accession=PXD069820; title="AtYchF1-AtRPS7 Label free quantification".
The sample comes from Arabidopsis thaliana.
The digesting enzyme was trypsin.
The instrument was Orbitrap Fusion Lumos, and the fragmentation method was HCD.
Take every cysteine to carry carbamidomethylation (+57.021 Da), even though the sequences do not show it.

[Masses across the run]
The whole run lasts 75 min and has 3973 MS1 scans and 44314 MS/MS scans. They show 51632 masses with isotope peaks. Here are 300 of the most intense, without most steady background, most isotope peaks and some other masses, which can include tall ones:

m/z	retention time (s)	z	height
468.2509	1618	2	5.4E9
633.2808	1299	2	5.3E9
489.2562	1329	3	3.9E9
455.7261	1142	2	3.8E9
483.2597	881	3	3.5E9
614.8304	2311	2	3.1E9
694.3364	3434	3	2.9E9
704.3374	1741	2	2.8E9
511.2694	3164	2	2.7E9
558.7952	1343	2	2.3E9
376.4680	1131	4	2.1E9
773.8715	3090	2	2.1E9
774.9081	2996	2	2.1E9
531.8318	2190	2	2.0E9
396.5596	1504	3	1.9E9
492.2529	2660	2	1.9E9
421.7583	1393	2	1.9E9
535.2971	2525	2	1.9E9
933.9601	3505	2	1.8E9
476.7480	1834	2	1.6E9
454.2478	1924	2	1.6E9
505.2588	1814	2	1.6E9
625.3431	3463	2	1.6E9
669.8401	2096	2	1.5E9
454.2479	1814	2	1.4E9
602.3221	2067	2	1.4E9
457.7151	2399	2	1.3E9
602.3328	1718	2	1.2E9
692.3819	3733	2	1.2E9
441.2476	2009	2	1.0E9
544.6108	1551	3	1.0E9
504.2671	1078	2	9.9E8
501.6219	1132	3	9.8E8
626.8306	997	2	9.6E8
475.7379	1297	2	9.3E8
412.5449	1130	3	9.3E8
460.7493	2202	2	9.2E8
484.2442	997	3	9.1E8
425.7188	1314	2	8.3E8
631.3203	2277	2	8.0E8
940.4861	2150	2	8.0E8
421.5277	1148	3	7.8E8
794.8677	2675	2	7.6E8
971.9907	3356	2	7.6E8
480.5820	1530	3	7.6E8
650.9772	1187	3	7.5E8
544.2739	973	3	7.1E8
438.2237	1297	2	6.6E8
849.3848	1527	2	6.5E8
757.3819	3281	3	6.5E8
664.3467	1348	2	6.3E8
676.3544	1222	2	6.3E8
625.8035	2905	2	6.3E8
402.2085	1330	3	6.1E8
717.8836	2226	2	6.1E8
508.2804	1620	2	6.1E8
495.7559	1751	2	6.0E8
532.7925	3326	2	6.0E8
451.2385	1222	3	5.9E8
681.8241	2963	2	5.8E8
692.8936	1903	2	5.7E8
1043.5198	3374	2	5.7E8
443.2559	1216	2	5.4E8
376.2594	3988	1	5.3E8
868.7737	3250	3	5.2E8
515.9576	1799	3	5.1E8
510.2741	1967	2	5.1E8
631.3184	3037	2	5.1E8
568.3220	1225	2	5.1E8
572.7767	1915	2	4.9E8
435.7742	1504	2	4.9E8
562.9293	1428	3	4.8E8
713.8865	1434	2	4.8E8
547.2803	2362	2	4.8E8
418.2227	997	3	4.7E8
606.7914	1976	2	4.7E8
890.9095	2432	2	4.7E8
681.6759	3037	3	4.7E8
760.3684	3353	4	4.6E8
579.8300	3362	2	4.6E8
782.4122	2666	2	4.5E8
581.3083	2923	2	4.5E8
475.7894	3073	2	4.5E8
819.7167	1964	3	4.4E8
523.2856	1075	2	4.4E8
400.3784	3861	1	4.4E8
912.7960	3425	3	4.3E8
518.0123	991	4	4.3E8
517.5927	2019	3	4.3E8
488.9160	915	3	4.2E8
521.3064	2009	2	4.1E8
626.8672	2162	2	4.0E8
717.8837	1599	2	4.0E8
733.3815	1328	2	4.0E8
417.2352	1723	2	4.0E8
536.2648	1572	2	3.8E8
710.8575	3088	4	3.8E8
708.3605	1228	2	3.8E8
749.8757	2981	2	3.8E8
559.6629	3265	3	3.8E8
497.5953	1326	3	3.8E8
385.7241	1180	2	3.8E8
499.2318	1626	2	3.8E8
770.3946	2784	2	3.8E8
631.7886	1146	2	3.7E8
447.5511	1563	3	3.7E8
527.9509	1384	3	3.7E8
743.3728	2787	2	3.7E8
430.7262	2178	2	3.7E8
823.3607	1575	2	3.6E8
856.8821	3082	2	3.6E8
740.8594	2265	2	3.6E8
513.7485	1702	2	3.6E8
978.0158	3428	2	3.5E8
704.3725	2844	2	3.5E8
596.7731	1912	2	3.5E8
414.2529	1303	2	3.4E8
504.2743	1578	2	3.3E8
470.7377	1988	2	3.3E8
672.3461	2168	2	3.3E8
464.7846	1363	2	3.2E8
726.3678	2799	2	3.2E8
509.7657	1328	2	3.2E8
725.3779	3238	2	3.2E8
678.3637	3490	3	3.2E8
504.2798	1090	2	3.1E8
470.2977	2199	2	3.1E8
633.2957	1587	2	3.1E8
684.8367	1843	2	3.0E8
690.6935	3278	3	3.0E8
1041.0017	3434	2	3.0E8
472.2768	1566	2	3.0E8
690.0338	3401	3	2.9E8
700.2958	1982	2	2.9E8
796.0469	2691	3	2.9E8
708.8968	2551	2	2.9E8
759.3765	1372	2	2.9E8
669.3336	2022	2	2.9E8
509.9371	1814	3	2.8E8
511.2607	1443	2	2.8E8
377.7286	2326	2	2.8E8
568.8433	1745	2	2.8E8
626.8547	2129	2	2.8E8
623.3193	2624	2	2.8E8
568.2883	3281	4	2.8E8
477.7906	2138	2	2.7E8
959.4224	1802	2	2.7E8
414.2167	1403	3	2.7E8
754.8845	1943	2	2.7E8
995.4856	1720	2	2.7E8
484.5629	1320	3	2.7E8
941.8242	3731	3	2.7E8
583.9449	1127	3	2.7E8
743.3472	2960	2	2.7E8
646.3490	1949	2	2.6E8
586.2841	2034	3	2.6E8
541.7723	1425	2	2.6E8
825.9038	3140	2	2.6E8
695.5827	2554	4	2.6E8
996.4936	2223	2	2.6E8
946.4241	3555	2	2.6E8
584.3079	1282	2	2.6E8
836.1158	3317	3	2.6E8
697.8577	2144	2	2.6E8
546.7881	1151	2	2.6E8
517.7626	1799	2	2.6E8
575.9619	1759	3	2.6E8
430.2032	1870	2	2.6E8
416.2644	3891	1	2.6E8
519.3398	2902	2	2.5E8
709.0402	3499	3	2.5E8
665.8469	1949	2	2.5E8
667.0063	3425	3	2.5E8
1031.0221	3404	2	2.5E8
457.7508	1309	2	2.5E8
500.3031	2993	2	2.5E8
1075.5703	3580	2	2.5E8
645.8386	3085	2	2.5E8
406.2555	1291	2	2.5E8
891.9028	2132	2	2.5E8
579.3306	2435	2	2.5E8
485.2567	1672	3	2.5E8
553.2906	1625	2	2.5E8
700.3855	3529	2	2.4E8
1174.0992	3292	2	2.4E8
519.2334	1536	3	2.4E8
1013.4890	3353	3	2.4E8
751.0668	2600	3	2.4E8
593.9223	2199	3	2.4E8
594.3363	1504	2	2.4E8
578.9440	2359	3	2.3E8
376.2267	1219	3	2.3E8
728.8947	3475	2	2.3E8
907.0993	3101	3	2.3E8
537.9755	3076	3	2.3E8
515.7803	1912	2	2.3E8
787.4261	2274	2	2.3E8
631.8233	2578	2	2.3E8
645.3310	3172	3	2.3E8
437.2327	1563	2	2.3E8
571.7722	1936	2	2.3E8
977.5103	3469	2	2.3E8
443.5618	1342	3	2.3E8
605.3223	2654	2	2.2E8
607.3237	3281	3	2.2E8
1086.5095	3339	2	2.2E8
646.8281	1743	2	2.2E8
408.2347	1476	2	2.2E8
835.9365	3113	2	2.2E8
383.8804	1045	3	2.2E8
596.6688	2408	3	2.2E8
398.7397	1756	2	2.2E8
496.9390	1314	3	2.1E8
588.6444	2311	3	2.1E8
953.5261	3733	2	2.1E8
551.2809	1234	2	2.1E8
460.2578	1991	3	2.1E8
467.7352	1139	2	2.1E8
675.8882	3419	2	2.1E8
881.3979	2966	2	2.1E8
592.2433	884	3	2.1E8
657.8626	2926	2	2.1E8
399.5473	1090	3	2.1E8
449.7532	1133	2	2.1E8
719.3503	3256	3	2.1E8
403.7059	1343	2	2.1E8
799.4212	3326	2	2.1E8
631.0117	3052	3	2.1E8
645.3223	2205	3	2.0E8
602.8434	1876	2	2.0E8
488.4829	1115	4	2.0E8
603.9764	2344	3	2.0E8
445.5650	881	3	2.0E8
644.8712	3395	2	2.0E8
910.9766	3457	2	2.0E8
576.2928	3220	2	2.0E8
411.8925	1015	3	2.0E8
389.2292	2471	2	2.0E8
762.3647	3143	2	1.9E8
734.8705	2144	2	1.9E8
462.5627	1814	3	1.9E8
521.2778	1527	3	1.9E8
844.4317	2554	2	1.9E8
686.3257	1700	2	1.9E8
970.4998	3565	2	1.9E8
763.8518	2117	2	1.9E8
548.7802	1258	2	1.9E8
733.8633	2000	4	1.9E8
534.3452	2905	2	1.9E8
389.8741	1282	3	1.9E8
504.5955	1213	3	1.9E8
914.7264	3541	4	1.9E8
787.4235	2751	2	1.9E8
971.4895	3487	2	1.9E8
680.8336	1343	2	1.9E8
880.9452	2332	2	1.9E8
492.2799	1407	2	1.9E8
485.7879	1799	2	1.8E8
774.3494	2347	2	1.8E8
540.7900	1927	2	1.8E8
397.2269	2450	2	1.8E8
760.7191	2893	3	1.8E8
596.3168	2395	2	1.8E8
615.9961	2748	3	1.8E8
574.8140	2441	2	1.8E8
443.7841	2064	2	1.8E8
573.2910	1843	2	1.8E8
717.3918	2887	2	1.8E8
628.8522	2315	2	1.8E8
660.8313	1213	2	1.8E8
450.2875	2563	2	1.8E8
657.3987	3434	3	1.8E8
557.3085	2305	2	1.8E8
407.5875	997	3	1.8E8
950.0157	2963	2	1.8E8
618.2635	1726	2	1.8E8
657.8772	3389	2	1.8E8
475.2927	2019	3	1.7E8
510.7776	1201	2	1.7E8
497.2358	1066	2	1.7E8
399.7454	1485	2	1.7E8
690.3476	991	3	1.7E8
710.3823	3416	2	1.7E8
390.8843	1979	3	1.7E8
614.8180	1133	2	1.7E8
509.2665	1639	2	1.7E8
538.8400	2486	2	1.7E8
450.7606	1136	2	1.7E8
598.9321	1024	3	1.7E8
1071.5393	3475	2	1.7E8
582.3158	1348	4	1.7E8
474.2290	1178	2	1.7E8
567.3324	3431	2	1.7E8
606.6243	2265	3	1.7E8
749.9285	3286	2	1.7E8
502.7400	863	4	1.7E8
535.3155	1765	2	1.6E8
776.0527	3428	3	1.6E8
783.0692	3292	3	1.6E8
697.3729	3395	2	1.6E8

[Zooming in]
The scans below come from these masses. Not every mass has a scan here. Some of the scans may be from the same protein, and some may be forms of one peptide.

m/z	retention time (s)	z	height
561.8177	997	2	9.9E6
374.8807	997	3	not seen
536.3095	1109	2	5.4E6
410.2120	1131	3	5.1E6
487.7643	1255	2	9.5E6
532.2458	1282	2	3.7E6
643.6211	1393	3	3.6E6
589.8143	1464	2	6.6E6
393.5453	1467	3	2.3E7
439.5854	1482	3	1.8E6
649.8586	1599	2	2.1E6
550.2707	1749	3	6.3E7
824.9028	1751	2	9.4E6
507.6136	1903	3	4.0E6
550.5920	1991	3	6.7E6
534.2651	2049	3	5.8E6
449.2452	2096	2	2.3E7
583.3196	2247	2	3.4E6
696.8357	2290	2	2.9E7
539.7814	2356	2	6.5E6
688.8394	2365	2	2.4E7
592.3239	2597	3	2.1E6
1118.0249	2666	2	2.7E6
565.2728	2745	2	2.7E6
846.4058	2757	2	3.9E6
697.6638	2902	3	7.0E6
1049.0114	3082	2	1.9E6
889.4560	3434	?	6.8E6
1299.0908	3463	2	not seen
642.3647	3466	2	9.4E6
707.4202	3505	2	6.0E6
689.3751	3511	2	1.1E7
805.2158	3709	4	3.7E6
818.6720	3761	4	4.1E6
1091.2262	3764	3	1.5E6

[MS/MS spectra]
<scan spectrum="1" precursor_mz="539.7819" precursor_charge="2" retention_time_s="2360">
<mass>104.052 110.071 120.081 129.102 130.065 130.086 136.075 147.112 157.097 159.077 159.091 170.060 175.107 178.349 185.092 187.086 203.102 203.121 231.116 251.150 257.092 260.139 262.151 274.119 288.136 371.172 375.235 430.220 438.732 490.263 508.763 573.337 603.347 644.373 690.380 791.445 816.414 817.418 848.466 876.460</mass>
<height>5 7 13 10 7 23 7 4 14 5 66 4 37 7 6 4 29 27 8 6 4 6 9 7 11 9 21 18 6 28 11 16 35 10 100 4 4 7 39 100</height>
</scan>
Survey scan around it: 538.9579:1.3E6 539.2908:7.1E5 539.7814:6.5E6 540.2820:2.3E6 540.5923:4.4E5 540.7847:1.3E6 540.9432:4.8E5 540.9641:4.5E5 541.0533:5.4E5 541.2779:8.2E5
Assignment: TTWSIDLSR (prob. 99%)
Ion assignments: y2 at 262.151 | y3 at 375.235 | y4 at 490.263 | y5 at 603.347 | y6 at 690.380 | y7 at 876.460 | y7(2+) at 438.732 | b2 at 203.102 | b7 at 817.418 | y7-NH3(2+) at 430.220 | b2-H2O at 185.092 | b3-H2O at 371.172 | a2 at 175.107 | internal TW-CO at 260.139 | internal WS at 274.119 | internal TW at 288.136 | imm(W) at 159.091

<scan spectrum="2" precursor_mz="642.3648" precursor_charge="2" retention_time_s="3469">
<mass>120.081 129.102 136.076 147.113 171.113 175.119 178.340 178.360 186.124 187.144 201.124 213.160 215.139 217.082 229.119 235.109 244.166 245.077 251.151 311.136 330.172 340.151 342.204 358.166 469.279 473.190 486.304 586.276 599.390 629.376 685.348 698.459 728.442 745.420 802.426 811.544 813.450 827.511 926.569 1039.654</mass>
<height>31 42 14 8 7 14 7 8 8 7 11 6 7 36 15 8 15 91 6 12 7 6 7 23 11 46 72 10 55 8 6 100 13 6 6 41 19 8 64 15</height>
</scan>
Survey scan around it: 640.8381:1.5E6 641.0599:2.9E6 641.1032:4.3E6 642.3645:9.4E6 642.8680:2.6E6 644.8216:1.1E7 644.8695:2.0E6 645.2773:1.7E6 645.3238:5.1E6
Assignment: DELDIVIPTIR (prob. 99%)
Ion assignments: y1 at 175.119 | y4 at 486.304 | y5 at 599.390 | y6 at 698.459 | y7 at 811.544 | y8 at 926.569 | y9 at 1039.654 | b2 at 245.077 | b3 at 358.166 | b4 at 473.190 | b5 at 586.276 | b6 at 685.348 | y4-NH3 at 469.279 | b3-H2O at 340.151 | a2 at 217.082 | internal TI-CO at 187.144 | internal LD-CO at 201.124 | internal IV at 213.160 | internal TI at 215.139 | internal LD at 229.119 | internal LDI at 342.204

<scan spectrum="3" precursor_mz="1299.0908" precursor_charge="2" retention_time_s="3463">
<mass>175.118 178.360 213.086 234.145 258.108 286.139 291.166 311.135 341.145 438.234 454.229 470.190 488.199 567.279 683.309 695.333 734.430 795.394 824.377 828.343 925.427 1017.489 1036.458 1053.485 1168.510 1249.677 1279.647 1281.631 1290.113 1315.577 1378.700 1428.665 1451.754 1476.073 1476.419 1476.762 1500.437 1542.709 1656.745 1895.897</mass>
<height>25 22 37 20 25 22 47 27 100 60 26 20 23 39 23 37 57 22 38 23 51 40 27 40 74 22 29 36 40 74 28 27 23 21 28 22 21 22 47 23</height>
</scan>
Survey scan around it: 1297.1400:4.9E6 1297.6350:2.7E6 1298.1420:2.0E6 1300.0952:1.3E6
Assignment: ADVSDPDQINNLFDQTEQEFGSK (prob. 99%)
Ion assignments: y2 at 234.145 | y3 at 291.166 | y4 at 438.234 | y5 at 567.279 | y6 at 695.333 | y7 at 824.377 | y8 at 925.427 | y9 at 1053.485 | y10 at 1168.510 | y11 at 1315.577 | y12 at 1428.665 | y13 at 1542.709 | y14 at 1656.745 | b3 at 286.139 | b5 at 488.199 | b8 at 828.343 | y9-NH3 at 1036.458 | b5-H2O at 470.190 | internal DP at 213.086 | internal EQ at 258.108 | internal PDQ at 341.145 | internal PDQI at 454.229

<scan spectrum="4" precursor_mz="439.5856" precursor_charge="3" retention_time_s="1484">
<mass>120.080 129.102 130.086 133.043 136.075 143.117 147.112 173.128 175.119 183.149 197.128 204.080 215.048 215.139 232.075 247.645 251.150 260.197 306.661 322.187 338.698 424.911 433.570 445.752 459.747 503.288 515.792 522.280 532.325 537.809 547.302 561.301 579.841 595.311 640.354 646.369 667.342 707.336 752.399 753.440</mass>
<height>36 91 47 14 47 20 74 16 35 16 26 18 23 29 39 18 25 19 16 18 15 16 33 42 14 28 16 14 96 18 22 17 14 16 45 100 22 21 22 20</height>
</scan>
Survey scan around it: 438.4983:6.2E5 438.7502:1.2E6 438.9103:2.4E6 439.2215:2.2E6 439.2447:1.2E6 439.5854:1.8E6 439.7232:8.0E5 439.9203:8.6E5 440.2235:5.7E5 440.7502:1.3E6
Assignment: EIAIHLHSLGAR (prob. 99%)
Ion assignments: y1 at 175.119 | y5 at 503.288 | y6 at 640.354 | y7 at 753.440 | y8(2+) at 445.752 | y10(2+) at 537.809 | a2 at 215.139

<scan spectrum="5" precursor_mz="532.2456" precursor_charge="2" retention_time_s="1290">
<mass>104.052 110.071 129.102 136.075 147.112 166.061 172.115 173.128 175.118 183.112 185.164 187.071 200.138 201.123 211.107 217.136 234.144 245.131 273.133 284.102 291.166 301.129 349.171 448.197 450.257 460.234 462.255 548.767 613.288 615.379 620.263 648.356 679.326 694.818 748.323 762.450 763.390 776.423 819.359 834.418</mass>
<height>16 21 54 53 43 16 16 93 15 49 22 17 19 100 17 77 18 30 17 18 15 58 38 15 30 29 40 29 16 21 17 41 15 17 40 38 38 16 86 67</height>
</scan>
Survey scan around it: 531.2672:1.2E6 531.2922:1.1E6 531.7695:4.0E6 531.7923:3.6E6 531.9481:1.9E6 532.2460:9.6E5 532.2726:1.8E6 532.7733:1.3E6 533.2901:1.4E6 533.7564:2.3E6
Assignment: MLAGACPMGR (prob. 99%)
Ion assignments: y1 at 175.118 | y4 at 460.234 | y5 at 620.263 | y7 at 748.323 | y8 at 819.359 | b2 at 245.131 | a2 at 217.136 | imm(M) at 104.052
Apparently also in the isolation window: EVADSVLSDK/2 at m/z 531.77, with y1 at 147.112 | y3 at 349.171 | y4 at 462.255 | y6 at 648.356 | y8 at 834.418

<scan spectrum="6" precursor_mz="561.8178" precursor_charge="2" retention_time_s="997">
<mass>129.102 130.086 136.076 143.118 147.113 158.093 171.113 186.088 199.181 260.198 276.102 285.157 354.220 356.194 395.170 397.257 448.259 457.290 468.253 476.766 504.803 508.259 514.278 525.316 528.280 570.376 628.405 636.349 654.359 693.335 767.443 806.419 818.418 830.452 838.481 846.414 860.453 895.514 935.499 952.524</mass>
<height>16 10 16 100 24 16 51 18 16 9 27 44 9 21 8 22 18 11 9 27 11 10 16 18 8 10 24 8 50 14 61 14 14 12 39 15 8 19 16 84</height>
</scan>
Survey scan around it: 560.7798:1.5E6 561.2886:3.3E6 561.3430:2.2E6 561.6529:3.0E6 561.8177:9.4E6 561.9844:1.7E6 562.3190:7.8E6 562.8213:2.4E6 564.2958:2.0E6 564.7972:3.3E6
Assignment: AVNALEQHIK (prob. 99%)
Ion assignments: y1 at 147.113 | y2 at 260.198 | y3 at 397.257 | y4 at 525.316 | y5 at 654.359 | y6 at 767.443 | y7 at 838.481 | y8 at 952.524 | y8(2+) at 476.766 | b2 at 171.113 | b3 at 285.157 | b4 at 356.194 | y1-H2O at 129.102 | y1-NH3 at 130.086 | y5-H2O at 636.349 | y8-NH3 at 935.499 | y8-NH3(2+) at 468.253 | b8-NH3 at 846.414 | a2 at 143.118 | internal NA-CO at 158.093 | internal NA at 186.088 | internal EQH at 395.170

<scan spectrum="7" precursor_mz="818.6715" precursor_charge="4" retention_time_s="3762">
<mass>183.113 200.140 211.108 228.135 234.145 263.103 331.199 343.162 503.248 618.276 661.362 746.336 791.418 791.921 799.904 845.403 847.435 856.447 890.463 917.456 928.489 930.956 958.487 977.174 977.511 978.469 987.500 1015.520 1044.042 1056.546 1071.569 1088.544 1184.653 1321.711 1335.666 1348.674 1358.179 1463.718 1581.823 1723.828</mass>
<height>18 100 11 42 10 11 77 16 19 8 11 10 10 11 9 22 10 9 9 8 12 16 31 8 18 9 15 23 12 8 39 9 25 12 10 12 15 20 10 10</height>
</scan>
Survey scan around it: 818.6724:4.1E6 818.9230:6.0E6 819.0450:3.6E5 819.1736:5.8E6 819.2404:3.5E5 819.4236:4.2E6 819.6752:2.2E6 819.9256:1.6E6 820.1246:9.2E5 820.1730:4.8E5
Assignment: NLDFLEMWRPFLQPYHLIIVQDGDPSK (prob. 99%)
Ion assignments: y2 at 234.145 | y3 at 331.199 | y5 at 503.248 | y6 at 618.276 | y7 at 746.336 | y8 at 845.403 | y9 at 958.487 | y10 at 1071.569 | y11 at 1184.653 | y12 at 1321.711 | y12(2+) at 661.362 | y14 at 1581.823 | y14(2+) at 791.418 | y21(3+) at 847.435 | y22(3+) at 890.463 | y24(3+) at 977.174 | y25(3+) at 1015.520 | b2 at 228.135 | b3 at 343.162 | b2-NH3 at 211.108 | a2 at 200.140 | internal DF at 263.103 | y14(2+)+i at 791.921 | y24(3+)+i at 977.511

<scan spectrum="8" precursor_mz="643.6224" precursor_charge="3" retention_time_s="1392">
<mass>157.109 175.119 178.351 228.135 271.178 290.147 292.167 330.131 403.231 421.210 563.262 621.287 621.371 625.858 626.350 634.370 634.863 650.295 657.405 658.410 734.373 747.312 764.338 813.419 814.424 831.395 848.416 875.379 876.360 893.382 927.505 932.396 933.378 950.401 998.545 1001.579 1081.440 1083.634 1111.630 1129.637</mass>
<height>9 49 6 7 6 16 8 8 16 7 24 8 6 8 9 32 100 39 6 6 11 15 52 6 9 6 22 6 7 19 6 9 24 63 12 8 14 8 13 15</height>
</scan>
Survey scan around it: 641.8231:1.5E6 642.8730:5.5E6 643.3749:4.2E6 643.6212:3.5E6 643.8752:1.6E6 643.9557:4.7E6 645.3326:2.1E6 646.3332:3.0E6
Assignment: YKEAELNMGENSCIDR (prob. 99%)
Ion assignments: y1 at 175.119 | y2 at 290.147 | y3 at 403.231 | y4 at 563.262 | y5 at 650.295 | y6 at 764.338 | y7 at 893.382 | y8 at 950.401 | y9 at 1081.440 | b2 at 292.167 | b3 at 421.210 | b5 at 621.287 | b6 at 734.373 | b7 at 848.416 | y1-H2O at 157.109 | y6-NH3 at 747.312 | y7-NH3 at 876.360 | y8-H2O at 932.396 | y8-NH3 at 933.378 | b7-NH3 at 831.395 | internal LN at 228.135 | internal EAE at 330.131

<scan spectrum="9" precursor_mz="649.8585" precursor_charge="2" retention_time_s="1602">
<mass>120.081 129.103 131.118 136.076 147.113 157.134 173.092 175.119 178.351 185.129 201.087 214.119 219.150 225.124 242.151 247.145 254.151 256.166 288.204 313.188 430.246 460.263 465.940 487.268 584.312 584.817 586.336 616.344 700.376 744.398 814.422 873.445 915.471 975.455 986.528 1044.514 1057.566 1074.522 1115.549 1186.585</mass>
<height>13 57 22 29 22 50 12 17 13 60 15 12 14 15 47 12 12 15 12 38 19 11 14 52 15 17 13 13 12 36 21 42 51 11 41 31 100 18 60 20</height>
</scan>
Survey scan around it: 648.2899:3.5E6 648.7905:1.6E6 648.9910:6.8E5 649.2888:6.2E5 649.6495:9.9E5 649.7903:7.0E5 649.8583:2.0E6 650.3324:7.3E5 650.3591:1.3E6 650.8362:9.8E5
Assignment: LQALEQQAELR (prob. 99%)
Ion assignments: y1 at 175.119 | y2 at 288.204 | y5 at 616.344 | y6 at 744.398 | y7 at 873.445 | y8 at 986.528 | y9 at 1057.566 | b2 at 242.151 | b3 at 313.188 | y10-H2O(2+) at 584.312 | b2-NH3 at 225.124 | y10-H2O(2+)+i at 584.817
Apparently also in the isolation window: LAAETNNVGPWK/2 at m/z 650.34, with y1 at 147.113 | b2 at 185.129 | b3 at 256.166 | y3 at 430.246 | y4 at 487.268 | y5 at 586.336 | y6 at 700.376 | y7 at 814.422 | y8 at 915.471 | y9 at 1044.514 | y10 at 1115.549 | y11 at 1186.585

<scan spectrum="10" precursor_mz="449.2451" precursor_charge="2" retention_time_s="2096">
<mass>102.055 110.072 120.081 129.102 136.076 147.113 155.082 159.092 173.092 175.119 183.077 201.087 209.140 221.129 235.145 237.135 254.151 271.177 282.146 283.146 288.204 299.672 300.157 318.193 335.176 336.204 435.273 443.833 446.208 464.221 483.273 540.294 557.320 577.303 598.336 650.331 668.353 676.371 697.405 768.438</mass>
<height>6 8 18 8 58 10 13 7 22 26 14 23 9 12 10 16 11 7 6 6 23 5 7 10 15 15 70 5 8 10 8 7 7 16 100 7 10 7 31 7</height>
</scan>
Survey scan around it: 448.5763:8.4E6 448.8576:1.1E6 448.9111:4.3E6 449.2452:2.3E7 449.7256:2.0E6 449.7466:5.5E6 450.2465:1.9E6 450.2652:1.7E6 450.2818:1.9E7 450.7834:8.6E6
Assignment: EAVYFLR (prob. 99%)
Ion assignments: y1 at 175.119 | y2 at 288.204 | y3 at 435.273 | y4 at 598.336 | y4(2+) at 299.672 | y5 at 697.405 | y6 at 768.438 | b2 at 201.087 | b3 at 300.157 | y2-NH3 at 271.177 | b2-H2O at 183.077 | b3-H2O at 282.146 | a1 at 102.055 | a2 at 173.092 | imm(F) at 120.081 | imm(Y) at 136.076
Apparently also in the isolation window: HVVFGQVIEGMK/3 at m/z 448.58, with y1 at 147.113 | b2 at 237.135 | y3 at 335.176 | b3 at 336.204 | y4 at 464.221 | b4 at 483.273 | b5 at 540.294 | y5 at 577.303 | b6 at 668.353 | y6 at 676.371

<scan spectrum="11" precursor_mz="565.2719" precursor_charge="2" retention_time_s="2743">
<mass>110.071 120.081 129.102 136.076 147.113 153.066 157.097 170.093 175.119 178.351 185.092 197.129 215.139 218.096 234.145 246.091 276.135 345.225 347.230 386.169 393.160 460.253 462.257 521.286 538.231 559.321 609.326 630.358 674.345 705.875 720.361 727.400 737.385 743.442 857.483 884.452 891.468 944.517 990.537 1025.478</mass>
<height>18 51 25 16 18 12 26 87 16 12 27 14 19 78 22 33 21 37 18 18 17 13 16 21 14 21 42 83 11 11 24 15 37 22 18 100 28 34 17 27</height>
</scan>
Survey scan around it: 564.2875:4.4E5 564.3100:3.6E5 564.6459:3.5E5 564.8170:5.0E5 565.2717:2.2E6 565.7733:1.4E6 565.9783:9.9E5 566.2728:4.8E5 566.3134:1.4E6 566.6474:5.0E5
Assignment: NMFQFDISK (prob. 50%); or NMFQFDLSK (prob. 50%)
Ion assignments for the leading candidate: y1 at 147.113 | y2 at 234.145 | y3 at 347.230 | y4 at 462.257 | y5 at 609.326 | y6 at 737.385 | y7 at 884.452 | b2 at 246.091 | b3 at 393.160 | y1-H2O at 129.102 | y6-NH3 at 720.361 | a2 at 218.096 | internal FQ at 276.135 | internal FQFD at 538.231 | imm(F) at 120.081

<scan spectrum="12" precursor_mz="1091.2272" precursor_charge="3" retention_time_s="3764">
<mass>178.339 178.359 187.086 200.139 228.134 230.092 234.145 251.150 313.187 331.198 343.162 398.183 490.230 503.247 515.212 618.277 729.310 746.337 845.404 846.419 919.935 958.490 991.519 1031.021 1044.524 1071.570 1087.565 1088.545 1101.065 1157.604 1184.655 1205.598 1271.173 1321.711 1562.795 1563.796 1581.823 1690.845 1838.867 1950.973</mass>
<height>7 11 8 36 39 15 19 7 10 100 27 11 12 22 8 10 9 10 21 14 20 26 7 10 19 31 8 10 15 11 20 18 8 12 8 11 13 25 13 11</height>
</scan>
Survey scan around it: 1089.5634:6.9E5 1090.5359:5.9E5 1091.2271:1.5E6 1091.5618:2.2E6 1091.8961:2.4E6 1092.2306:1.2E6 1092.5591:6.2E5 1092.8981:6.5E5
The same neutral mass as scan 7, at another charge and at about the same time. The peaks in common include scan 7's y6, y7, y8, y9, y10, y11, y12 and y14.
Assignment: NLDFLEMWRPFLQPYHLIIVQDGDPSK (prob. 99%)
Ion assignments: y2 at 234.145 | y3 at 331.198 | y5 at 503.247 | y6 at 618.277 | y7 at 746.337 | y8 at 845.404 | y9 at 958.490 | y10 at 1071.570 | y11 at 1184.655 | y12 at 1321.711 | y14 at 1581.823 | b2 at 228.134 | b3 at 343.162 | b4 at 490.230 | b9 at 1205.598 | b12 at 1562.795 | b13 at 1690.845 | b15 at 1950.973 | b16(2+) at 1044.524 | b17(2+) at 1101.065 | b18(2+) at 1157.604 | y3-H2O at 313.187 | y7-NH3 at 729.310 | y14-H2O at 1563.796 | a2 at 200.139 | internal HL at 251.150 | internal PYH at 398.183

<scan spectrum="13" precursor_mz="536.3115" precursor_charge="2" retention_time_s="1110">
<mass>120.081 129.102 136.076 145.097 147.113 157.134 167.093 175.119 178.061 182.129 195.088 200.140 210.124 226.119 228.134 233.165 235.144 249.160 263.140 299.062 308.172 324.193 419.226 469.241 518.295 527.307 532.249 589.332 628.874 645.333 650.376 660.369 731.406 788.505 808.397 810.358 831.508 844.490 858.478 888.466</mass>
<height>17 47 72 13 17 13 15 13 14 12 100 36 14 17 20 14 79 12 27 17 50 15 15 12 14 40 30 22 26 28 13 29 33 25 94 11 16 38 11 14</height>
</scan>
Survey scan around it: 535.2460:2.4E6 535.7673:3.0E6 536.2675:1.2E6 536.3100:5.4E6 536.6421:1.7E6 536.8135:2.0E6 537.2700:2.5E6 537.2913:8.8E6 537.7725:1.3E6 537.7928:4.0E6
Assignment: QVIAAAVASNK (prob. 99%)
Ion assignments: y1 at 147.113 | y4 at 419.226 | y5 at 518.295 | y6 at 589.332 | y7 at 660.369 | y8 at 731.406 | y9 at 844.490 | b2 at 228.134 | y1-H2O at 129.102 | b2-H2O at 210.124 | b3-NH3 at 324.193 | a2 at 200.140 | precursor-H2O(2+) at 527.307

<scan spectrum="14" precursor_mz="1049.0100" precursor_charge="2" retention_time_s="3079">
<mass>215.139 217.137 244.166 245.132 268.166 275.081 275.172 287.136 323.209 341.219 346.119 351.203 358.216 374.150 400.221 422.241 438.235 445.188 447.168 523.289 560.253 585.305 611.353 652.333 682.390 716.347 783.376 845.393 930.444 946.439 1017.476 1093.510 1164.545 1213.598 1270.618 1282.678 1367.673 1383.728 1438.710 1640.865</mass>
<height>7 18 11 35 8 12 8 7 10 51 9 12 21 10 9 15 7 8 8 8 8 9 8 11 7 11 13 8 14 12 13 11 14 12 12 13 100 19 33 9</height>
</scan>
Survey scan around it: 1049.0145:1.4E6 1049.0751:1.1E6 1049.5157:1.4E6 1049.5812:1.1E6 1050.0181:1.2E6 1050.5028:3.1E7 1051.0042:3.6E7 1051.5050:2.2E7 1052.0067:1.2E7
Assignment: ITANCVAPGPVATEMFYAGK (prob. 99%)
Ion assignments: y3 at 275.172 | y4 at 438.235 | y5 at 585.305 | y6 at 716.347 | y7 at 845.393 | y8 at 946.439 | y9 at 1017.476 | y11 at 1213.598 | y12 at 1270.618 | y13 at 1367.673 | y14 at 1438.710 | b2 at 215.139 | b4 at 400.221 | b5 at 560.253 | b3-H2O at 268.166 | internal NC at 275.081 | internal TAN at 287.136 | internal ANC at 346.119 | internal PGPV at 351.203 | internal NCV at 374.150 | internal PGPVA at 422.241 | internal ANCV at 445.188 | internal TANC at 447.168 | internal PGPVAT at 523.289

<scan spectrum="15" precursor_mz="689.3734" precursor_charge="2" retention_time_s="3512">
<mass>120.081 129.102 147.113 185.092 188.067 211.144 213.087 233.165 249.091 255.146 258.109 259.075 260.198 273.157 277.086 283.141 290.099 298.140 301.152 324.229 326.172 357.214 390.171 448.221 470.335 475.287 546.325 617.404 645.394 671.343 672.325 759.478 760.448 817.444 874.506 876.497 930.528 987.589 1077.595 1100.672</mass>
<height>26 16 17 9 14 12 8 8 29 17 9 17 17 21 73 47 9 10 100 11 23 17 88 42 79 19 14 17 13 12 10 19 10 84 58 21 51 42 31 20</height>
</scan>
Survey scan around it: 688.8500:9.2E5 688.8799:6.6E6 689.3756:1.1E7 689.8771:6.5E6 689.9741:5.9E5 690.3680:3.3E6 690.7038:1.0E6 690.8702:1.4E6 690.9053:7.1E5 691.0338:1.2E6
Assignment: SSDLVLMVLDASK (prob. 55%); or NMRKESGVTQVK with an M+1 precursor (prob. 15%)
Ion assignments for the leading candidate: y1 at 147.113 | y8 at 876.497 | b3 at 290.099 | y1-H2O at 129.102
Apparently also in the isolation window: M[+15.9949]ELIDAAFPLLK/2 at m/z 688.88, with y2 at 260.198 | b2 at 277.086 | b3 at 390.171 | y4 at 470.335 | y5 at 617.404 | y7 at 759.478 | y8 at 874.506 | y9 at 987.589 | y10 at 1100.672

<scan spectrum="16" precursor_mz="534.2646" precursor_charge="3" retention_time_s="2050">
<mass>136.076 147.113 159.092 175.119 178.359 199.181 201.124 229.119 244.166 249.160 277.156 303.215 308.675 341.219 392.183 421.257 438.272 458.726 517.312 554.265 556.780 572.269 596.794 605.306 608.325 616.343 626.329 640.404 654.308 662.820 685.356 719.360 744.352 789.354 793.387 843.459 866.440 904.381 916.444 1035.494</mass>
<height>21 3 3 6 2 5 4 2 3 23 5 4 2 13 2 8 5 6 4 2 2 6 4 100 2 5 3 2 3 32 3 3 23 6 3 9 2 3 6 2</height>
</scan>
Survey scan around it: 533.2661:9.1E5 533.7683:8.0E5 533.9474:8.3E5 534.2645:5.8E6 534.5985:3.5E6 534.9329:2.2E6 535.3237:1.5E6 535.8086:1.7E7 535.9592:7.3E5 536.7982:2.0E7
Assignment: LYDPYREGADFVR (prob. 99%)
Ion assignments: y1 at 175.119 | y3 at 421.257 | y7 at 793.387 | y9(2+) at 556.780 | y10(2+) at 605.306 | y11(2+) at 662.820 | y12(2+) at 744.352 | b2 at 277.156 | b3 at 392.183 | y10-NH3(2+) at 596.794 | y11-NH3(2+) at 654.308 | a2 at 249.160 | imm(Y) at 136.076

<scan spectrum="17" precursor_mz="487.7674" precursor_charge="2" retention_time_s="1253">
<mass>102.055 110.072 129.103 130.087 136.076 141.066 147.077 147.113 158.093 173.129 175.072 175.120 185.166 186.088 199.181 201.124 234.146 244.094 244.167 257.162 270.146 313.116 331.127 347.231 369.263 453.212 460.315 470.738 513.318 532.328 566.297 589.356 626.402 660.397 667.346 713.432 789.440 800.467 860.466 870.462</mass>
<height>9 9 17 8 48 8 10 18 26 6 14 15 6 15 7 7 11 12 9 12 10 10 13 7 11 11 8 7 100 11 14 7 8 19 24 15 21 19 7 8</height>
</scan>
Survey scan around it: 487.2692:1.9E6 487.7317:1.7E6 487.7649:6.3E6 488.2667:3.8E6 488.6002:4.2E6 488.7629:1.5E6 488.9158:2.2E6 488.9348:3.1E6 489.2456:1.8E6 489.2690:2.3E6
Assignment: SSSSLPLAGR (prob. 99%)
Ion assignments: y1 at 175.120 | y5 at 513.318 | y5(2+) at 257.162 | y6 at 626.402 | y7 at 713.432 | y8 at 800.467 | b2 at 175.072 | y1-NH3 at 158.093 | b3-H2O at 244.094 | b4-H2O at 331.127 | a2 at 147.077 | internal SL-CO at 173.129 | internal SL at 201.124
Apparently also in the isolation window: NAEAELLSK/2 at m/z 487.76, with y1 at 147.113 | b2 at 186.088 | y2 at 234.146 | y3 at 347.231 | y4 at 460.315 | y5 at 589.356 | y6 at 660.397 | y7 at 789.440

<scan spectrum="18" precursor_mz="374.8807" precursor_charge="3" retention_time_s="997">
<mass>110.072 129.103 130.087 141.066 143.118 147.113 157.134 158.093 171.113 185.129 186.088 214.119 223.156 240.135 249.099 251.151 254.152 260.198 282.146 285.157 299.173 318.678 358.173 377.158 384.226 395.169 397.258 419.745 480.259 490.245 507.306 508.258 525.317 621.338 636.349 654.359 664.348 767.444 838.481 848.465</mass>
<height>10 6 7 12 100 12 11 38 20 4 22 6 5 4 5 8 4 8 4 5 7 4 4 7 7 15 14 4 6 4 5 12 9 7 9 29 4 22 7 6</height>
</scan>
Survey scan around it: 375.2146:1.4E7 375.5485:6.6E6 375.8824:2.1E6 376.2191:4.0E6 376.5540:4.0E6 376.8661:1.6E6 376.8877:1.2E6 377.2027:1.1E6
The same neutral mass as scan 6, in a different charge state and at about the same time. Recurring here: that scan's b3, y1, y2, y3, y4, y5, y6 and y7.
Assignment: AVNALEQHIK (prob. 99%)
Ion assignments: y1 at 147.113 | y2 at 260.198 | y3 at 397.258 | y4 at 525.317 | y5 at 654.359 | y6 at 767.444 | y6(2+) at 384.226 | y7 at 838.481 | y7(2+) at 419.745 | b2 at 171.113 | b3 at 285.157 | y1-H2O at 129.103 | y1-NH3 at 130.087 | y4-H2O at 507.306 | y5-H2O at 636.349 | y5-H2O(2+) at 318.678 | a2 at 143.118 | internal AL-CO at 157.134 | internal NA-CO at 158.093 | internal AL at 185.129 | internal NA at 186.088 | internal VN at 214.119 | internal HI-CO at 223.156 | internal HI at 251.151 | internal NAL at 299.173 | internal EQH-H2O at 377.158 | internal EQH at 395.169 | imm(H) at 110.072

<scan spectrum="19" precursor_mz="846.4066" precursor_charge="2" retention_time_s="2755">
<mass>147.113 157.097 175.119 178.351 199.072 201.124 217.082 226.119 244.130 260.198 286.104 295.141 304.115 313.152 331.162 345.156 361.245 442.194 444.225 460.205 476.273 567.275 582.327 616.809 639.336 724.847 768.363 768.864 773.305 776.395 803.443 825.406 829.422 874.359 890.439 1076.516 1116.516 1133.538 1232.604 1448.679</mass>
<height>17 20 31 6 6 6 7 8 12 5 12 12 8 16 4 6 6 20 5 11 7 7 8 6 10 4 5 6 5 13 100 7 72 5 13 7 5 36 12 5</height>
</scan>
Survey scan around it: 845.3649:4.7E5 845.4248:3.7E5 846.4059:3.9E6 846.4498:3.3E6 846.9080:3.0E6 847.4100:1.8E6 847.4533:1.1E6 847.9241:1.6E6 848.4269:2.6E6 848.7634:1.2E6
Assignment: [+43.0058]-LSSEVGWNHYDTIK (prob. 85%)
Ion assignments: y1 at 147.113 | y2 at 260.198 | y3 at 361.245 | y4 at 476.273 | y5 at 639.336 | y6 at 776.395 | y7 at 890.439 | y8 at 1076.516 | y9 at 1133.538 | y9(2+) at 567.275 | y10 at 1232.604 | y10(2+) at 616.809 | y12 at 1448.679 | y12(2+) at 724.847 | y13(2+) at 768.363 | b1 at 157.097 | b2 at 244.130 | b3 at 331.162 | b4 at 460.205 | y9-NH3 at 1116.516 | b2-H2O at 226.119 | b3-H2O at 313.152 | b4-H2O at 442.194 | internal SE-H2O at 199.072 | internal SE at 217.082 | internal SSE-H2O at 286.104 | internal SSE at 304.115 | y13(2+)+i at 768.864

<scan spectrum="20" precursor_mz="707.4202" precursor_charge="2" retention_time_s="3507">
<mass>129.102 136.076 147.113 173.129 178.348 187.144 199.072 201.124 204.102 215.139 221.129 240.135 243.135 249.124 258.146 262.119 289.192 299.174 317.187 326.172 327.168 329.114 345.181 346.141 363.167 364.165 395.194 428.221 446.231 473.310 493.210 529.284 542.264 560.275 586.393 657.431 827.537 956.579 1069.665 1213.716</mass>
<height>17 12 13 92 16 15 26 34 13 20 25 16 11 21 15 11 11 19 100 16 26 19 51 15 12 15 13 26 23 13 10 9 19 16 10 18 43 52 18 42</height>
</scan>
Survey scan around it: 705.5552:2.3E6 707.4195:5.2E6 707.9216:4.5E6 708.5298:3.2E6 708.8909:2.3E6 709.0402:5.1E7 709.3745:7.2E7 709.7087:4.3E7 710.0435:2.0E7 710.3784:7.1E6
Assignment: SIGSIEGLALNLVK (prob. 99%)
Ion assignments: y1 at 147.113 | y4 at 473.310 | y5 at 586.393 | y6 at 657.431 | y8 at 827.537 | y9 at 956.579 | y10 at 1069.665 | y12 at 1213.716 | b2 at 201.124 | b3 at 258.146 | b4 at 345.181 | y1-H2O at 129.102 | b3-H2O at 240.135 | b4-H2O at 327.168 | a2 at 173.129 | internal IE-CO at 215.139 | internal IE at 243.135 | internal ALN at 299.174

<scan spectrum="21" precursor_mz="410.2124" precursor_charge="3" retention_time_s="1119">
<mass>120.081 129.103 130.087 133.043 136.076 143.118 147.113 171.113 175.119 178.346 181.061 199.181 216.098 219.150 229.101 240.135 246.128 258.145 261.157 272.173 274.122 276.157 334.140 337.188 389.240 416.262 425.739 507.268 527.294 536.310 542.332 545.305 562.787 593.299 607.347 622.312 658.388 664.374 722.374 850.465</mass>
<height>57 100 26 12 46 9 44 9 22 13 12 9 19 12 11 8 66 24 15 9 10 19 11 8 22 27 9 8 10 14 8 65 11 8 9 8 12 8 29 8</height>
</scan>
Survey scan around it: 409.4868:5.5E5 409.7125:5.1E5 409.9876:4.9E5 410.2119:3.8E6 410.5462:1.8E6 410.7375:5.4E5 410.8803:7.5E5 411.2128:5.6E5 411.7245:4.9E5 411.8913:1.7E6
Assignment: SQYKDAFLEK (prob. 99%)
Ion assignments: y1 at 147.113 | y2 at 276.157 | y3 at 389.240 | y4 at 536.310 | y5 at 607.347 | y6 at 722.374 | y7 at 850.465 | y7(2+) at 425.739 | y8(2+) at 507.268 | b2 at 216.098 | y1-H2O at 129.103 | y1-NH3 at 130.087 | y2-H2O at 258.145 | y9-NH3(2+) at 562.787 | internal DAF at 334.140 | imm(F) at 120.081 | imm(Y) at 136.076

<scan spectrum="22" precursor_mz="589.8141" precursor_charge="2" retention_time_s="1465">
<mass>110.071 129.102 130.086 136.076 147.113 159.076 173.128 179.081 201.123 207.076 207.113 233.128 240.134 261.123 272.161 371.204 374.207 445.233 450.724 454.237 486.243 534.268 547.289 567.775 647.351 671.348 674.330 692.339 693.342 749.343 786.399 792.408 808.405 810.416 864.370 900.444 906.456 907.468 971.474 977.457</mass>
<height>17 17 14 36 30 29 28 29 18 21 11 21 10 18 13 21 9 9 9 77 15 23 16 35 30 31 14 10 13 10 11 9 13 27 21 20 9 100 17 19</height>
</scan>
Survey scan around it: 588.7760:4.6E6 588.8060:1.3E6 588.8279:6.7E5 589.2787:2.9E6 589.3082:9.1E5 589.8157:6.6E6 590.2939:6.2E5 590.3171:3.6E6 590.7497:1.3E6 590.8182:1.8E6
Assignment: TGLPYIYHSK (prob. 99%)
Ion assignments: y1 at 147.113 | y3 at 371.204 | y4 at 534.268 | y5 at 647.351 | y6 at 810.416 | y7 at 907.468 | y7(2+) at 454.237 | b2 at 159.076 | b3 at 272.161 | y1-H2O at 129.102 | y1-NH3 at 130.086 | y6-H2O at 792.408 | y7-H2O(2+) at 445.233 | internal PY-CO at 233.128 | internal PY at 261.123 | internal LPY at 374.207 | internal PYIYH at 674.330 | imm(H) at 110.071 | imm(Y) at 136.076

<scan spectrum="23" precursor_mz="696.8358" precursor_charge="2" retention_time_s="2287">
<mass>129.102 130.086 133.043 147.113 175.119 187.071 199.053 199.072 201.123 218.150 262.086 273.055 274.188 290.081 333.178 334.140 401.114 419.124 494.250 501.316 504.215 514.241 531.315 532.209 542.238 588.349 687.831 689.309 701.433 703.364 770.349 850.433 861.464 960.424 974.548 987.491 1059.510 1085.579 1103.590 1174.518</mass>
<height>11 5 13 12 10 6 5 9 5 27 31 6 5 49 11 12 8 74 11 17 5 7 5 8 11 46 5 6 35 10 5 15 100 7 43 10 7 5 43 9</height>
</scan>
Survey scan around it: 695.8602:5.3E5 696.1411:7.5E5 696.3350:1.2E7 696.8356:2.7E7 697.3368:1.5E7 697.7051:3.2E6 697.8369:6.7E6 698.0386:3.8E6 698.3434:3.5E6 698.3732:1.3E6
Assignment: CEEICLSGGLVR (prob. 99%)
Ion assignments: y1 at 175.119 | y2 at 274.188 | y5 at 501.316 | y6 at 588.349 | y7 at 701.433 | y8 at 861.464 | y9 at 974.548 | y10 at 1103.590 | b2 at 290.081 | b3 at 419.124 | b4 at 532.209 | y10-H2O at 1085.579 | b3-H2O at 401.114 | a1 at 133.043 | a2 at 262.086 | a4 at 504.215 | precursor-H2O(2+) at 687.831 | internal LS at 201.123
Apparently also in the isolation window: DAFAHFGDVVDAK/2 at m/z 696.33, with y1 at 147.113 | b2 at 187.071 | y2 at 218.150 | y3 at 333.178 | b3 at 334.140 | y5 at 531.315 | b5 at 542.238 | b6 at 689.309 | y7 at 703.364 | y8 at 850.433 | b9 at 960.424 | y9 at 987.491 | b11 at 1174.518

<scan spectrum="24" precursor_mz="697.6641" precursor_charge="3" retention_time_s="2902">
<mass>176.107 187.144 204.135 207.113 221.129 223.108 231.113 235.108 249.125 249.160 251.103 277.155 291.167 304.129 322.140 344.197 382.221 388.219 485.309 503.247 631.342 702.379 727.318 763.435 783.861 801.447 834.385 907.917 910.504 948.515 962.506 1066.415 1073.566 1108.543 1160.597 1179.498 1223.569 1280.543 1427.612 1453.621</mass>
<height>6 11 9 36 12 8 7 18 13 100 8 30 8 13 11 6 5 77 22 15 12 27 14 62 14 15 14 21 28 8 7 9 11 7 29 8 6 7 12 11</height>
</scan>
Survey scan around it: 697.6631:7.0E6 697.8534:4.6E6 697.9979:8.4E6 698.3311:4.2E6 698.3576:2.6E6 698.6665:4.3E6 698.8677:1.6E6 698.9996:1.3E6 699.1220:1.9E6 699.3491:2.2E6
Assignment: YIFTIDDDCFVAKDPSGK (prob. 99%)
Ion assignments: y2 at 204.135 | y3 at 291.167 | y4 at 388.219 | y5 at 503.247 | y6 at 631.342 | y7 at 702.379 | y8 at 801.447 | y9 at 948.515 | y10 at 1108.543 | y11 at 1223.569 | y13 at 1453.621 | y13(2+) at 727.318 | y14(2+) at 783.861 | y15(2+) at 834.385 | y16(2+) at 907.917 | b2 at 277.155 | a2 at 249.160 | internal FT-CO at 221.129 | internal FT-H2O at 231.113 | internal FT at 249.125
Apparently also in the isolation window: AYSYFPAATYLK/2 at m/z 697.85, with b2 at 235.108 | b3 at 322.140 | y7 at 763.435 | y8 at 910.504 | y9 at 1073.566 | y10 at 1160.597

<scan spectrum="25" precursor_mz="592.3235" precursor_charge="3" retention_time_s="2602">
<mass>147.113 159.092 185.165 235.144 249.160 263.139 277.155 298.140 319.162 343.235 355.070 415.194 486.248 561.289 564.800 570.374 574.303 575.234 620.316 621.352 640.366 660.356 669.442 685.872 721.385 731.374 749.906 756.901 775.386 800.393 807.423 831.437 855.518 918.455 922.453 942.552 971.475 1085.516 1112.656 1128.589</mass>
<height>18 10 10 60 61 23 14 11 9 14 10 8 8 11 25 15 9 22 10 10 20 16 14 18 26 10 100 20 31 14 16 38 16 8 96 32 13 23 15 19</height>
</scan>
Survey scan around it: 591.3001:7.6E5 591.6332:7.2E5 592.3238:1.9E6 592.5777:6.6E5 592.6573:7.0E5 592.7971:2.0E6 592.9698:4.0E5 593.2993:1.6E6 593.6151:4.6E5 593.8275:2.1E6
Assignment: LYGAEEGLSWVARPVK (prob. 99%)
Ion assignments: y1 at 147.113 | y3 at 343.235 | y5 at 570.374 | y6 at 669.442 | y7 at 855.518 | y8 at 942.552 | y10 at 1112.656 | y11(2+) at 621.352 | y12(2+) at 685.872 | y13(2+) at 721.385 | y14(2+) at 749.906 | y15(2+) at 831.437 | b2 at 277.155 | a2 at 249.160 | imm(W) at 159.092
Apparently also in the isolation window: VYFDVEIDGK/2 at m/z 592.80, with b2 at 263.139 | y3 at 319.162 | y5 at 561.289 | y6 at 660.356 | y7 at 775.386 | y8 at 922.453 | y9 at 1085.516

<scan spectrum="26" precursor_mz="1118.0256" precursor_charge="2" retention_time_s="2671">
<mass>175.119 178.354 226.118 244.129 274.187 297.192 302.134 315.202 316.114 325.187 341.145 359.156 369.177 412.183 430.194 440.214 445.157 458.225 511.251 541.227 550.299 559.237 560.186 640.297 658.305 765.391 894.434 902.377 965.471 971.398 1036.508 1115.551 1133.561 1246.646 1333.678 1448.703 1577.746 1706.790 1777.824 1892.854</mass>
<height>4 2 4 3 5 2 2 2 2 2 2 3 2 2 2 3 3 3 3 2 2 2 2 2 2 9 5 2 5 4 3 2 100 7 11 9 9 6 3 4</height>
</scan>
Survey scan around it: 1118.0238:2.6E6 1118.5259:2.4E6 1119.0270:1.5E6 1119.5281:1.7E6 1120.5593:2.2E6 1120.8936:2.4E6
Assignment: VGSVDAEEDSIPAAESQFEVR (prob. 99%)
Ion assignments: y1 at 175.119 | y2 at 274.187 | y4 at 550.299 | y6 at 765.391 | y7 at 894.434 | y8 at 965.471 | y9 at 1036.508 | y10 at 1133.561 | y11 at 1246.646 | y12 at 1333.678 | y13 at 1448.703 | y14 at 1577.746 | y15 at 1706.790 | y16 at 1777.824 | y17 at 1892.854 | b3 at 244.129 | b5 at 458.225 | b7 at 658.305 | b9 at 902.377 | y10-H2O at 1115.551 | b3-H2O at 226.118 | b4-H2O at 325.187 | b5-H2O at 440.214 | b6-H2O at 511.251 | b7-H2O at 640.297 | b10-H2O at 971.398 | internal SVD at 302.134 | internal DAE at 316.114 | internal GSVD at 359.156 | internal PAAE at 369.177 | internal DAEE at 445.157

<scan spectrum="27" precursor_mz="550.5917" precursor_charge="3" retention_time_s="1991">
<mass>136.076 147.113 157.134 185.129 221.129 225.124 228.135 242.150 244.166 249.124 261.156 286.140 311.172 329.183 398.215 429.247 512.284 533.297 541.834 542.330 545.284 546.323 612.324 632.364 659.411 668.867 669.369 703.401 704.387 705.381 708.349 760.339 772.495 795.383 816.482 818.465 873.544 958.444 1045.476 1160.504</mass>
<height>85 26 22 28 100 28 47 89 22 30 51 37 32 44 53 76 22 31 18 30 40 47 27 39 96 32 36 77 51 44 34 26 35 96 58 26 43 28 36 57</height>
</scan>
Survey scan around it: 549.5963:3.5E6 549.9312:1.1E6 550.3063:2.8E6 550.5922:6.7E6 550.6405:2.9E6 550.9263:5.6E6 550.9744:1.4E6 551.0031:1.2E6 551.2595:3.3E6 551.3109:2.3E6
Assignment: LQTFDSYSYFHNK (prob. 99%)
Ion assignments: y1 at 147.113 | y2 at 261.156 | y3 at 398.215 | y4 at 545.284 | y5 at 708.349 | y6 at 795.383 | y7 at 958.444 | y8 at 1045.476 | y9 at 1160.504 | b2 at 242.150 | b2-NH3 at 225.124 | imm(Y) at 136.076
Apparently also in the isolation window: GDILAVGVTEK/2 at m/z 551.31, with b3 at 286.140 | y5 at 533.297 | y6 at 632.364 | y7 at 703.401 | y8 at 816.482

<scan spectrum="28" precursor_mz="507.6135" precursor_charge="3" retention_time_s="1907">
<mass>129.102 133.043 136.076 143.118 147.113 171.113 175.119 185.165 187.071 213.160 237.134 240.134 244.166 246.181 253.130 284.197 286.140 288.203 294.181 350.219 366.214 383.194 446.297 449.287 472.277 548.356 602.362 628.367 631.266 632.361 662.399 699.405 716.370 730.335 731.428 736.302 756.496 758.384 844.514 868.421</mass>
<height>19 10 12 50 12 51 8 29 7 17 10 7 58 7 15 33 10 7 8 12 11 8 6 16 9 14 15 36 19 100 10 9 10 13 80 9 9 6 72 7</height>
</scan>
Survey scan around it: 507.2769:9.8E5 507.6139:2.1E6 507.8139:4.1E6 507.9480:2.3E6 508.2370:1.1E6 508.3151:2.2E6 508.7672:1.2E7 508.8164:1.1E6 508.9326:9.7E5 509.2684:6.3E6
Assignment: VHIVVNCAGVLDPK (prob. 99%)
Ion assignments: y1 at 147.113 | y2 at 244.166 | y4 at 472.277 | y6 at 628.367 | y7 at 699.405 | b2 at 237.134 | b3 at 350.219 | b4 at 449.287 | b5 at 548.356 | b6 at 662.399 | y1-H2O at 129.102 | imm(C(cam)) at 133.043
Apparently also in the isolation window: AVLVGESIVK/2 at m/z 507.81, with b2 at 171.113 | y2 at 246.181 | b3 at 284.197 | y4 at 446.297 | y6 at 632.361 | y7 at 731.428 | y8 at 844.514

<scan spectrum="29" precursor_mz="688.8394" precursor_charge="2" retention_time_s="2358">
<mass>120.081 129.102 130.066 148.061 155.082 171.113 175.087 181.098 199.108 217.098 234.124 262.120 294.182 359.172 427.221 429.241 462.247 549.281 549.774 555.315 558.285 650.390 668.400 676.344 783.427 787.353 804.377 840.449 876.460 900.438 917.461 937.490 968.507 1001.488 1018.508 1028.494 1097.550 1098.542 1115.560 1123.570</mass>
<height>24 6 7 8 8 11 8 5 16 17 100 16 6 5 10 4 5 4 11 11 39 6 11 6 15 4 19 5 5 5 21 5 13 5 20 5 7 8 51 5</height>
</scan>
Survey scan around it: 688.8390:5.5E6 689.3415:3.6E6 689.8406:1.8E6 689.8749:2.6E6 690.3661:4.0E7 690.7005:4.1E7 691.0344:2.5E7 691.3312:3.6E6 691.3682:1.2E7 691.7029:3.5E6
Assignment: no confident match

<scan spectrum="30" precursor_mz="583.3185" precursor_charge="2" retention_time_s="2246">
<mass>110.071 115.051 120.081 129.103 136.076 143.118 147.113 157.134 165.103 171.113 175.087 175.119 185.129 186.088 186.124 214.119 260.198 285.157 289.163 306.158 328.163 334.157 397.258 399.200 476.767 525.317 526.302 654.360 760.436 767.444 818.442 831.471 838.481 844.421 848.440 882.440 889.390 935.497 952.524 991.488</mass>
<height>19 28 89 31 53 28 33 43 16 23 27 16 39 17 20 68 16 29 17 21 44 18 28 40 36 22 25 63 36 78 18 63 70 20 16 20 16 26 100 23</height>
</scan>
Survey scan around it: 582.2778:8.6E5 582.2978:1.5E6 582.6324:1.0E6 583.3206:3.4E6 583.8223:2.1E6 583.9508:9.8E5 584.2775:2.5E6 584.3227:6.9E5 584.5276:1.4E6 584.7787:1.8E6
Against scan 6, the neutral mass is about 43.00 Da heavier. Shared peaks include scan 6's y2, y3, y4, y5, y6, y7, y8 and y8(2+). Shifted by that mass: scan 6's b2 to 214.119, b3 to 328.163, b4 to 399.200.
Assignment: [+43.0058]-AVNALEQHIK (prob. 85%)
Ion assignments: y1 at 147.113 | y2 at 260.198 | y3 at 397.258 | y4 at 525.317 | y5 at 654.360 | y6 at 767.444 | y7 at 838.481 | y8 at 952.524 | y8(2+) at 476.767 | y9(2+) at 526.302 | b1 at 115.051 | b2 at 214.119 | b3 at 328.163 | b4 at 399.200 | y1-H2O at 129.103 | y8-NH3 at 935.497 | a2 at 186.124 | internal AL-CO at 157.134 | internal AL at 185.129 | internal NA at 186.088 | internal VNA at 285.157 | imm(H) at 110.071

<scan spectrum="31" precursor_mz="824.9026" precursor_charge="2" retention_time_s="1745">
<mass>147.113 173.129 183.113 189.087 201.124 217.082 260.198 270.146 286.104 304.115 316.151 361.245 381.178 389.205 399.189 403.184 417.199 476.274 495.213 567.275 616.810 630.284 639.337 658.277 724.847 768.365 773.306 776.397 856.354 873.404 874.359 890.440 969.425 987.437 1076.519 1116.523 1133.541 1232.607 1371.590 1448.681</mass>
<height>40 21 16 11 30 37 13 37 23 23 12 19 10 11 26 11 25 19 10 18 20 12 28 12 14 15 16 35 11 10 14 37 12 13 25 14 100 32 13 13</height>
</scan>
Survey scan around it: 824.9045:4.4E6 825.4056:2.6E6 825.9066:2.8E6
Against scan 19, this peptide measures about 43.01 Da lighter. Shared peaks include that scan's y8, y9, y9(2+), y10, y10(2+), y12, y12(2+) and y13(2+). Shifted by that mass: scan 19's b2 to 201.124, b4 to 417.199.
Assignment: LSSEVGWNHYDTIK (prob. 99%)
Ion assignments: y1 at 147.113 | y2 at 260.198 | y3 at 361.245 | y4 at 476.274 | y5 at 639.337 | y6 at 776.397 | y7 at 890.440 | y8 at 1076.519 | y9 at 1133.541 | y9(2+) at 567.275 | y10 at 1232.607 | y10(2+) at 616.810 | y12 at 1448.681 | y12(2+) at 724.847 | y13(2+) at 768.365 | b2 at 201.124 | b4 at 417.199 | y9-NH3 at 1116.523 | b2-H2O at 183.113 | b3-H2O at 270.146 | b4-H2O at 399.189 | b12-H2O at 1371.590 | a2 at 173.129 | a4 at 389.205 | internal SE-CO at 189.087 | internal SE at 217.082 | internal SSE-H2O at 286.104 | internal SSE at 304.115 | internal SEV at 316.151 | internal SSEV at 403.184 | internal GWNH at 495.213

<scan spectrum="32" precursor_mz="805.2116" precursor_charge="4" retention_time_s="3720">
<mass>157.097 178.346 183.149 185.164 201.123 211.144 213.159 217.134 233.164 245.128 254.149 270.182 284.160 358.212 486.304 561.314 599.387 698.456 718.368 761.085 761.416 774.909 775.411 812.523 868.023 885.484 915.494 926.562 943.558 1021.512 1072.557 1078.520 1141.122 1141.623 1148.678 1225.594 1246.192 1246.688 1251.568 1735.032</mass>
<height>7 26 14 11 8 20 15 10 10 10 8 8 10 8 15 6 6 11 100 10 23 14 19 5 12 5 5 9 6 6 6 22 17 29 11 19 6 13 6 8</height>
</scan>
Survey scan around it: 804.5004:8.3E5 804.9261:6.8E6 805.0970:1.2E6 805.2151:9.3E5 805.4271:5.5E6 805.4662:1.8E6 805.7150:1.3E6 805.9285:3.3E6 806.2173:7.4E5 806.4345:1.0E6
Compared with scan 2, the neutral mass is about 1934.10 Da heavier. Shared peaks include that scan's y4, y5, y6 and y8.
Assignment: [+42.0106]-VEPANTVGIPVNHIPLLKDELDIVIPTIR (prob. 60%)
Ion assignments: y4 at 486.304 | y5 at 599.387 | y6 at 698.456 | y8 at 926.562 | y15 at 1735.032 | y15(2+) at 868.023

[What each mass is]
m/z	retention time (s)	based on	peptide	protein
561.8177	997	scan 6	AVNALEQHIK	RGP1 (or a close relative)
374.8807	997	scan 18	AVNALEQHIK	RGP1 (or a close relative)
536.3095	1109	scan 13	QVIAAAVASNK	OTU2
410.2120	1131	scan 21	SQYKDAFLEK	At5g55070
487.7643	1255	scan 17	SSSSLPLAGR	hypothetical protein (A0A7G2EWV0)
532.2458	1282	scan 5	MLAGACPMGR	hypothetical protein (A0A7G2EWV0)
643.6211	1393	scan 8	YKEAELNMGENSCIDR	TIM10
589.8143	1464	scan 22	TGLPYIYHSK	RGP1 (or a close relative)
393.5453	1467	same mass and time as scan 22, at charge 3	TGLPYIYHSK	RGP1 (or a close relative)
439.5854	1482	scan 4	EIAIHLHSLGAR	hypothetical protein (A0A7G2EWV0)
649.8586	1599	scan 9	LQALEQQAELR	VIP1
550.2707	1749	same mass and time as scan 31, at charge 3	LSSEVGWNHYDTIK	hypothetical protein (A0A7G2EWV0) (or a close relative)
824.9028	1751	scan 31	LSSEVGWNHYDTIK	hypothetical protein (A0A7G2EWV0) (or a close relative)
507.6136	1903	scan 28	VHIVVNCAGVLDPK	hypothetical protein (A0A7G2EWV0)
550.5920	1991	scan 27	LQTFDSYSYFHNK	PGIP1
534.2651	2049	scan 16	LYDPYREGADFVR	RGP1 (or a close relative)
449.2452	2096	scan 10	EAVYFLR	At5g55070 (or a close relative)
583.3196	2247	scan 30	[+43.0058]-AVNALEQHIK	RGP1 (or a close relative)
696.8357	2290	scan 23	CEEICLSGGLVR	hypothetical protein (A0A7G2EWV0) (or a close relative)
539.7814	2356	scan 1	TTWSIDLSR	PGIP1
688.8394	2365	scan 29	no label	-
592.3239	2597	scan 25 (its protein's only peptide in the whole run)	LYGAEEGLSWVARPVK	MSSP2 (rests on one peptide)
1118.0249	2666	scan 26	VGSVDAEEDSIPAAESQFEVR	TOC159
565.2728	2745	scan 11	NMFQFDISK (I or L uncertain)	PGIP1 (or a close relative)
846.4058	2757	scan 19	[+43.0058]-LSSEVGWNHYDTIK	hypothetical protein (A0A7G2EWV0) (or a close relative)
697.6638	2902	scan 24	YIFTIDDDCFVAKDPSGK	RGP1 (or a close relative)
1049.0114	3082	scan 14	ITANCVAPGPVATEMFYAGK	hypothetical protein (A0A7G2EWV0)
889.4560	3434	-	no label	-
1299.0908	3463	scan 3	ADVSDPDQINNLFDQTEQEFGSK	a variant or close relative of hypothetical protein (A0A7G2EWV0)
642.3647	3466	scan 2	DELDIVIPTIR	RGP1 (or a close relative)
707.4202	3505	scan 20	SIGSIEGLALNLVK	OTU2
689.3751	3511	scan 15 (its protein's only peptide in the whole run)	SSDLVLMVLDASK (uncertain)	DRG1 (or a close relative), if the peptide is right (rests on one peptide)
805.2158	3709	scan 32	[+42.0106]-VEPANTVGIPVNHIPLLKDELDIVIPTIR (uncertain)	RGP1, if the peptide is right
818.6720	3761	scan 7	NLDFLEMWRPFLQPYHLIIVQDGDPSK	RGP1 (or a close relative)
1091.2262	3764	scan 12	NLDFLEMWRPFLQPYHLIIVQDGDPSK	RGP1 (or a close relative)

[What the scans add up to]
- Scans 1, 11 and 27: 3 peptides of Polygalacturonase inhibitor 1 (PGIP1, Q9M5J9). These scans cover residues 240-257 and 307-319 of its 330 residues. 1 of the peptides could also come from a close relative.
- Scans 2, 6, 7, 12, 16, 18, 22, 24 and 30: 6 peptides of UDP-arabinopyranose mutase 1 (RGP1, Q9SRT9). These scans cover residues 20-57, 105-132, 146-158 and 266-275 of its 357 residues. Each could also come from a close relative. Scan 32 may belong here too.
- Scans 3, 4, 5, 14, 17, 19, 23, 28 and 31: 8 peptides of hypothetical protein (AT9943_LOCUS15448, A0A7G2EWV0) or of its close relatives.
- Scans 10 and 21: 2 peptides of Dihydrolipoyllysine-residue succinyltransferase component of 2-oxoglutarate dehydrogenase complex 1, mitochondrial (At5g55070, Q9FLQ4). These scans cover residues 277-286 and 442-448 of its 464 residues. 1 of the peptides could also come from a close relative.
- Scans 13 and 20: 2 peptides of OVARIAN TUMOR DOMAIN-containing deubiquitinating enzyme 2 (OTU2, Q9LPT6). These scans cover residues 37-47 and 148-161 of its 208 residues.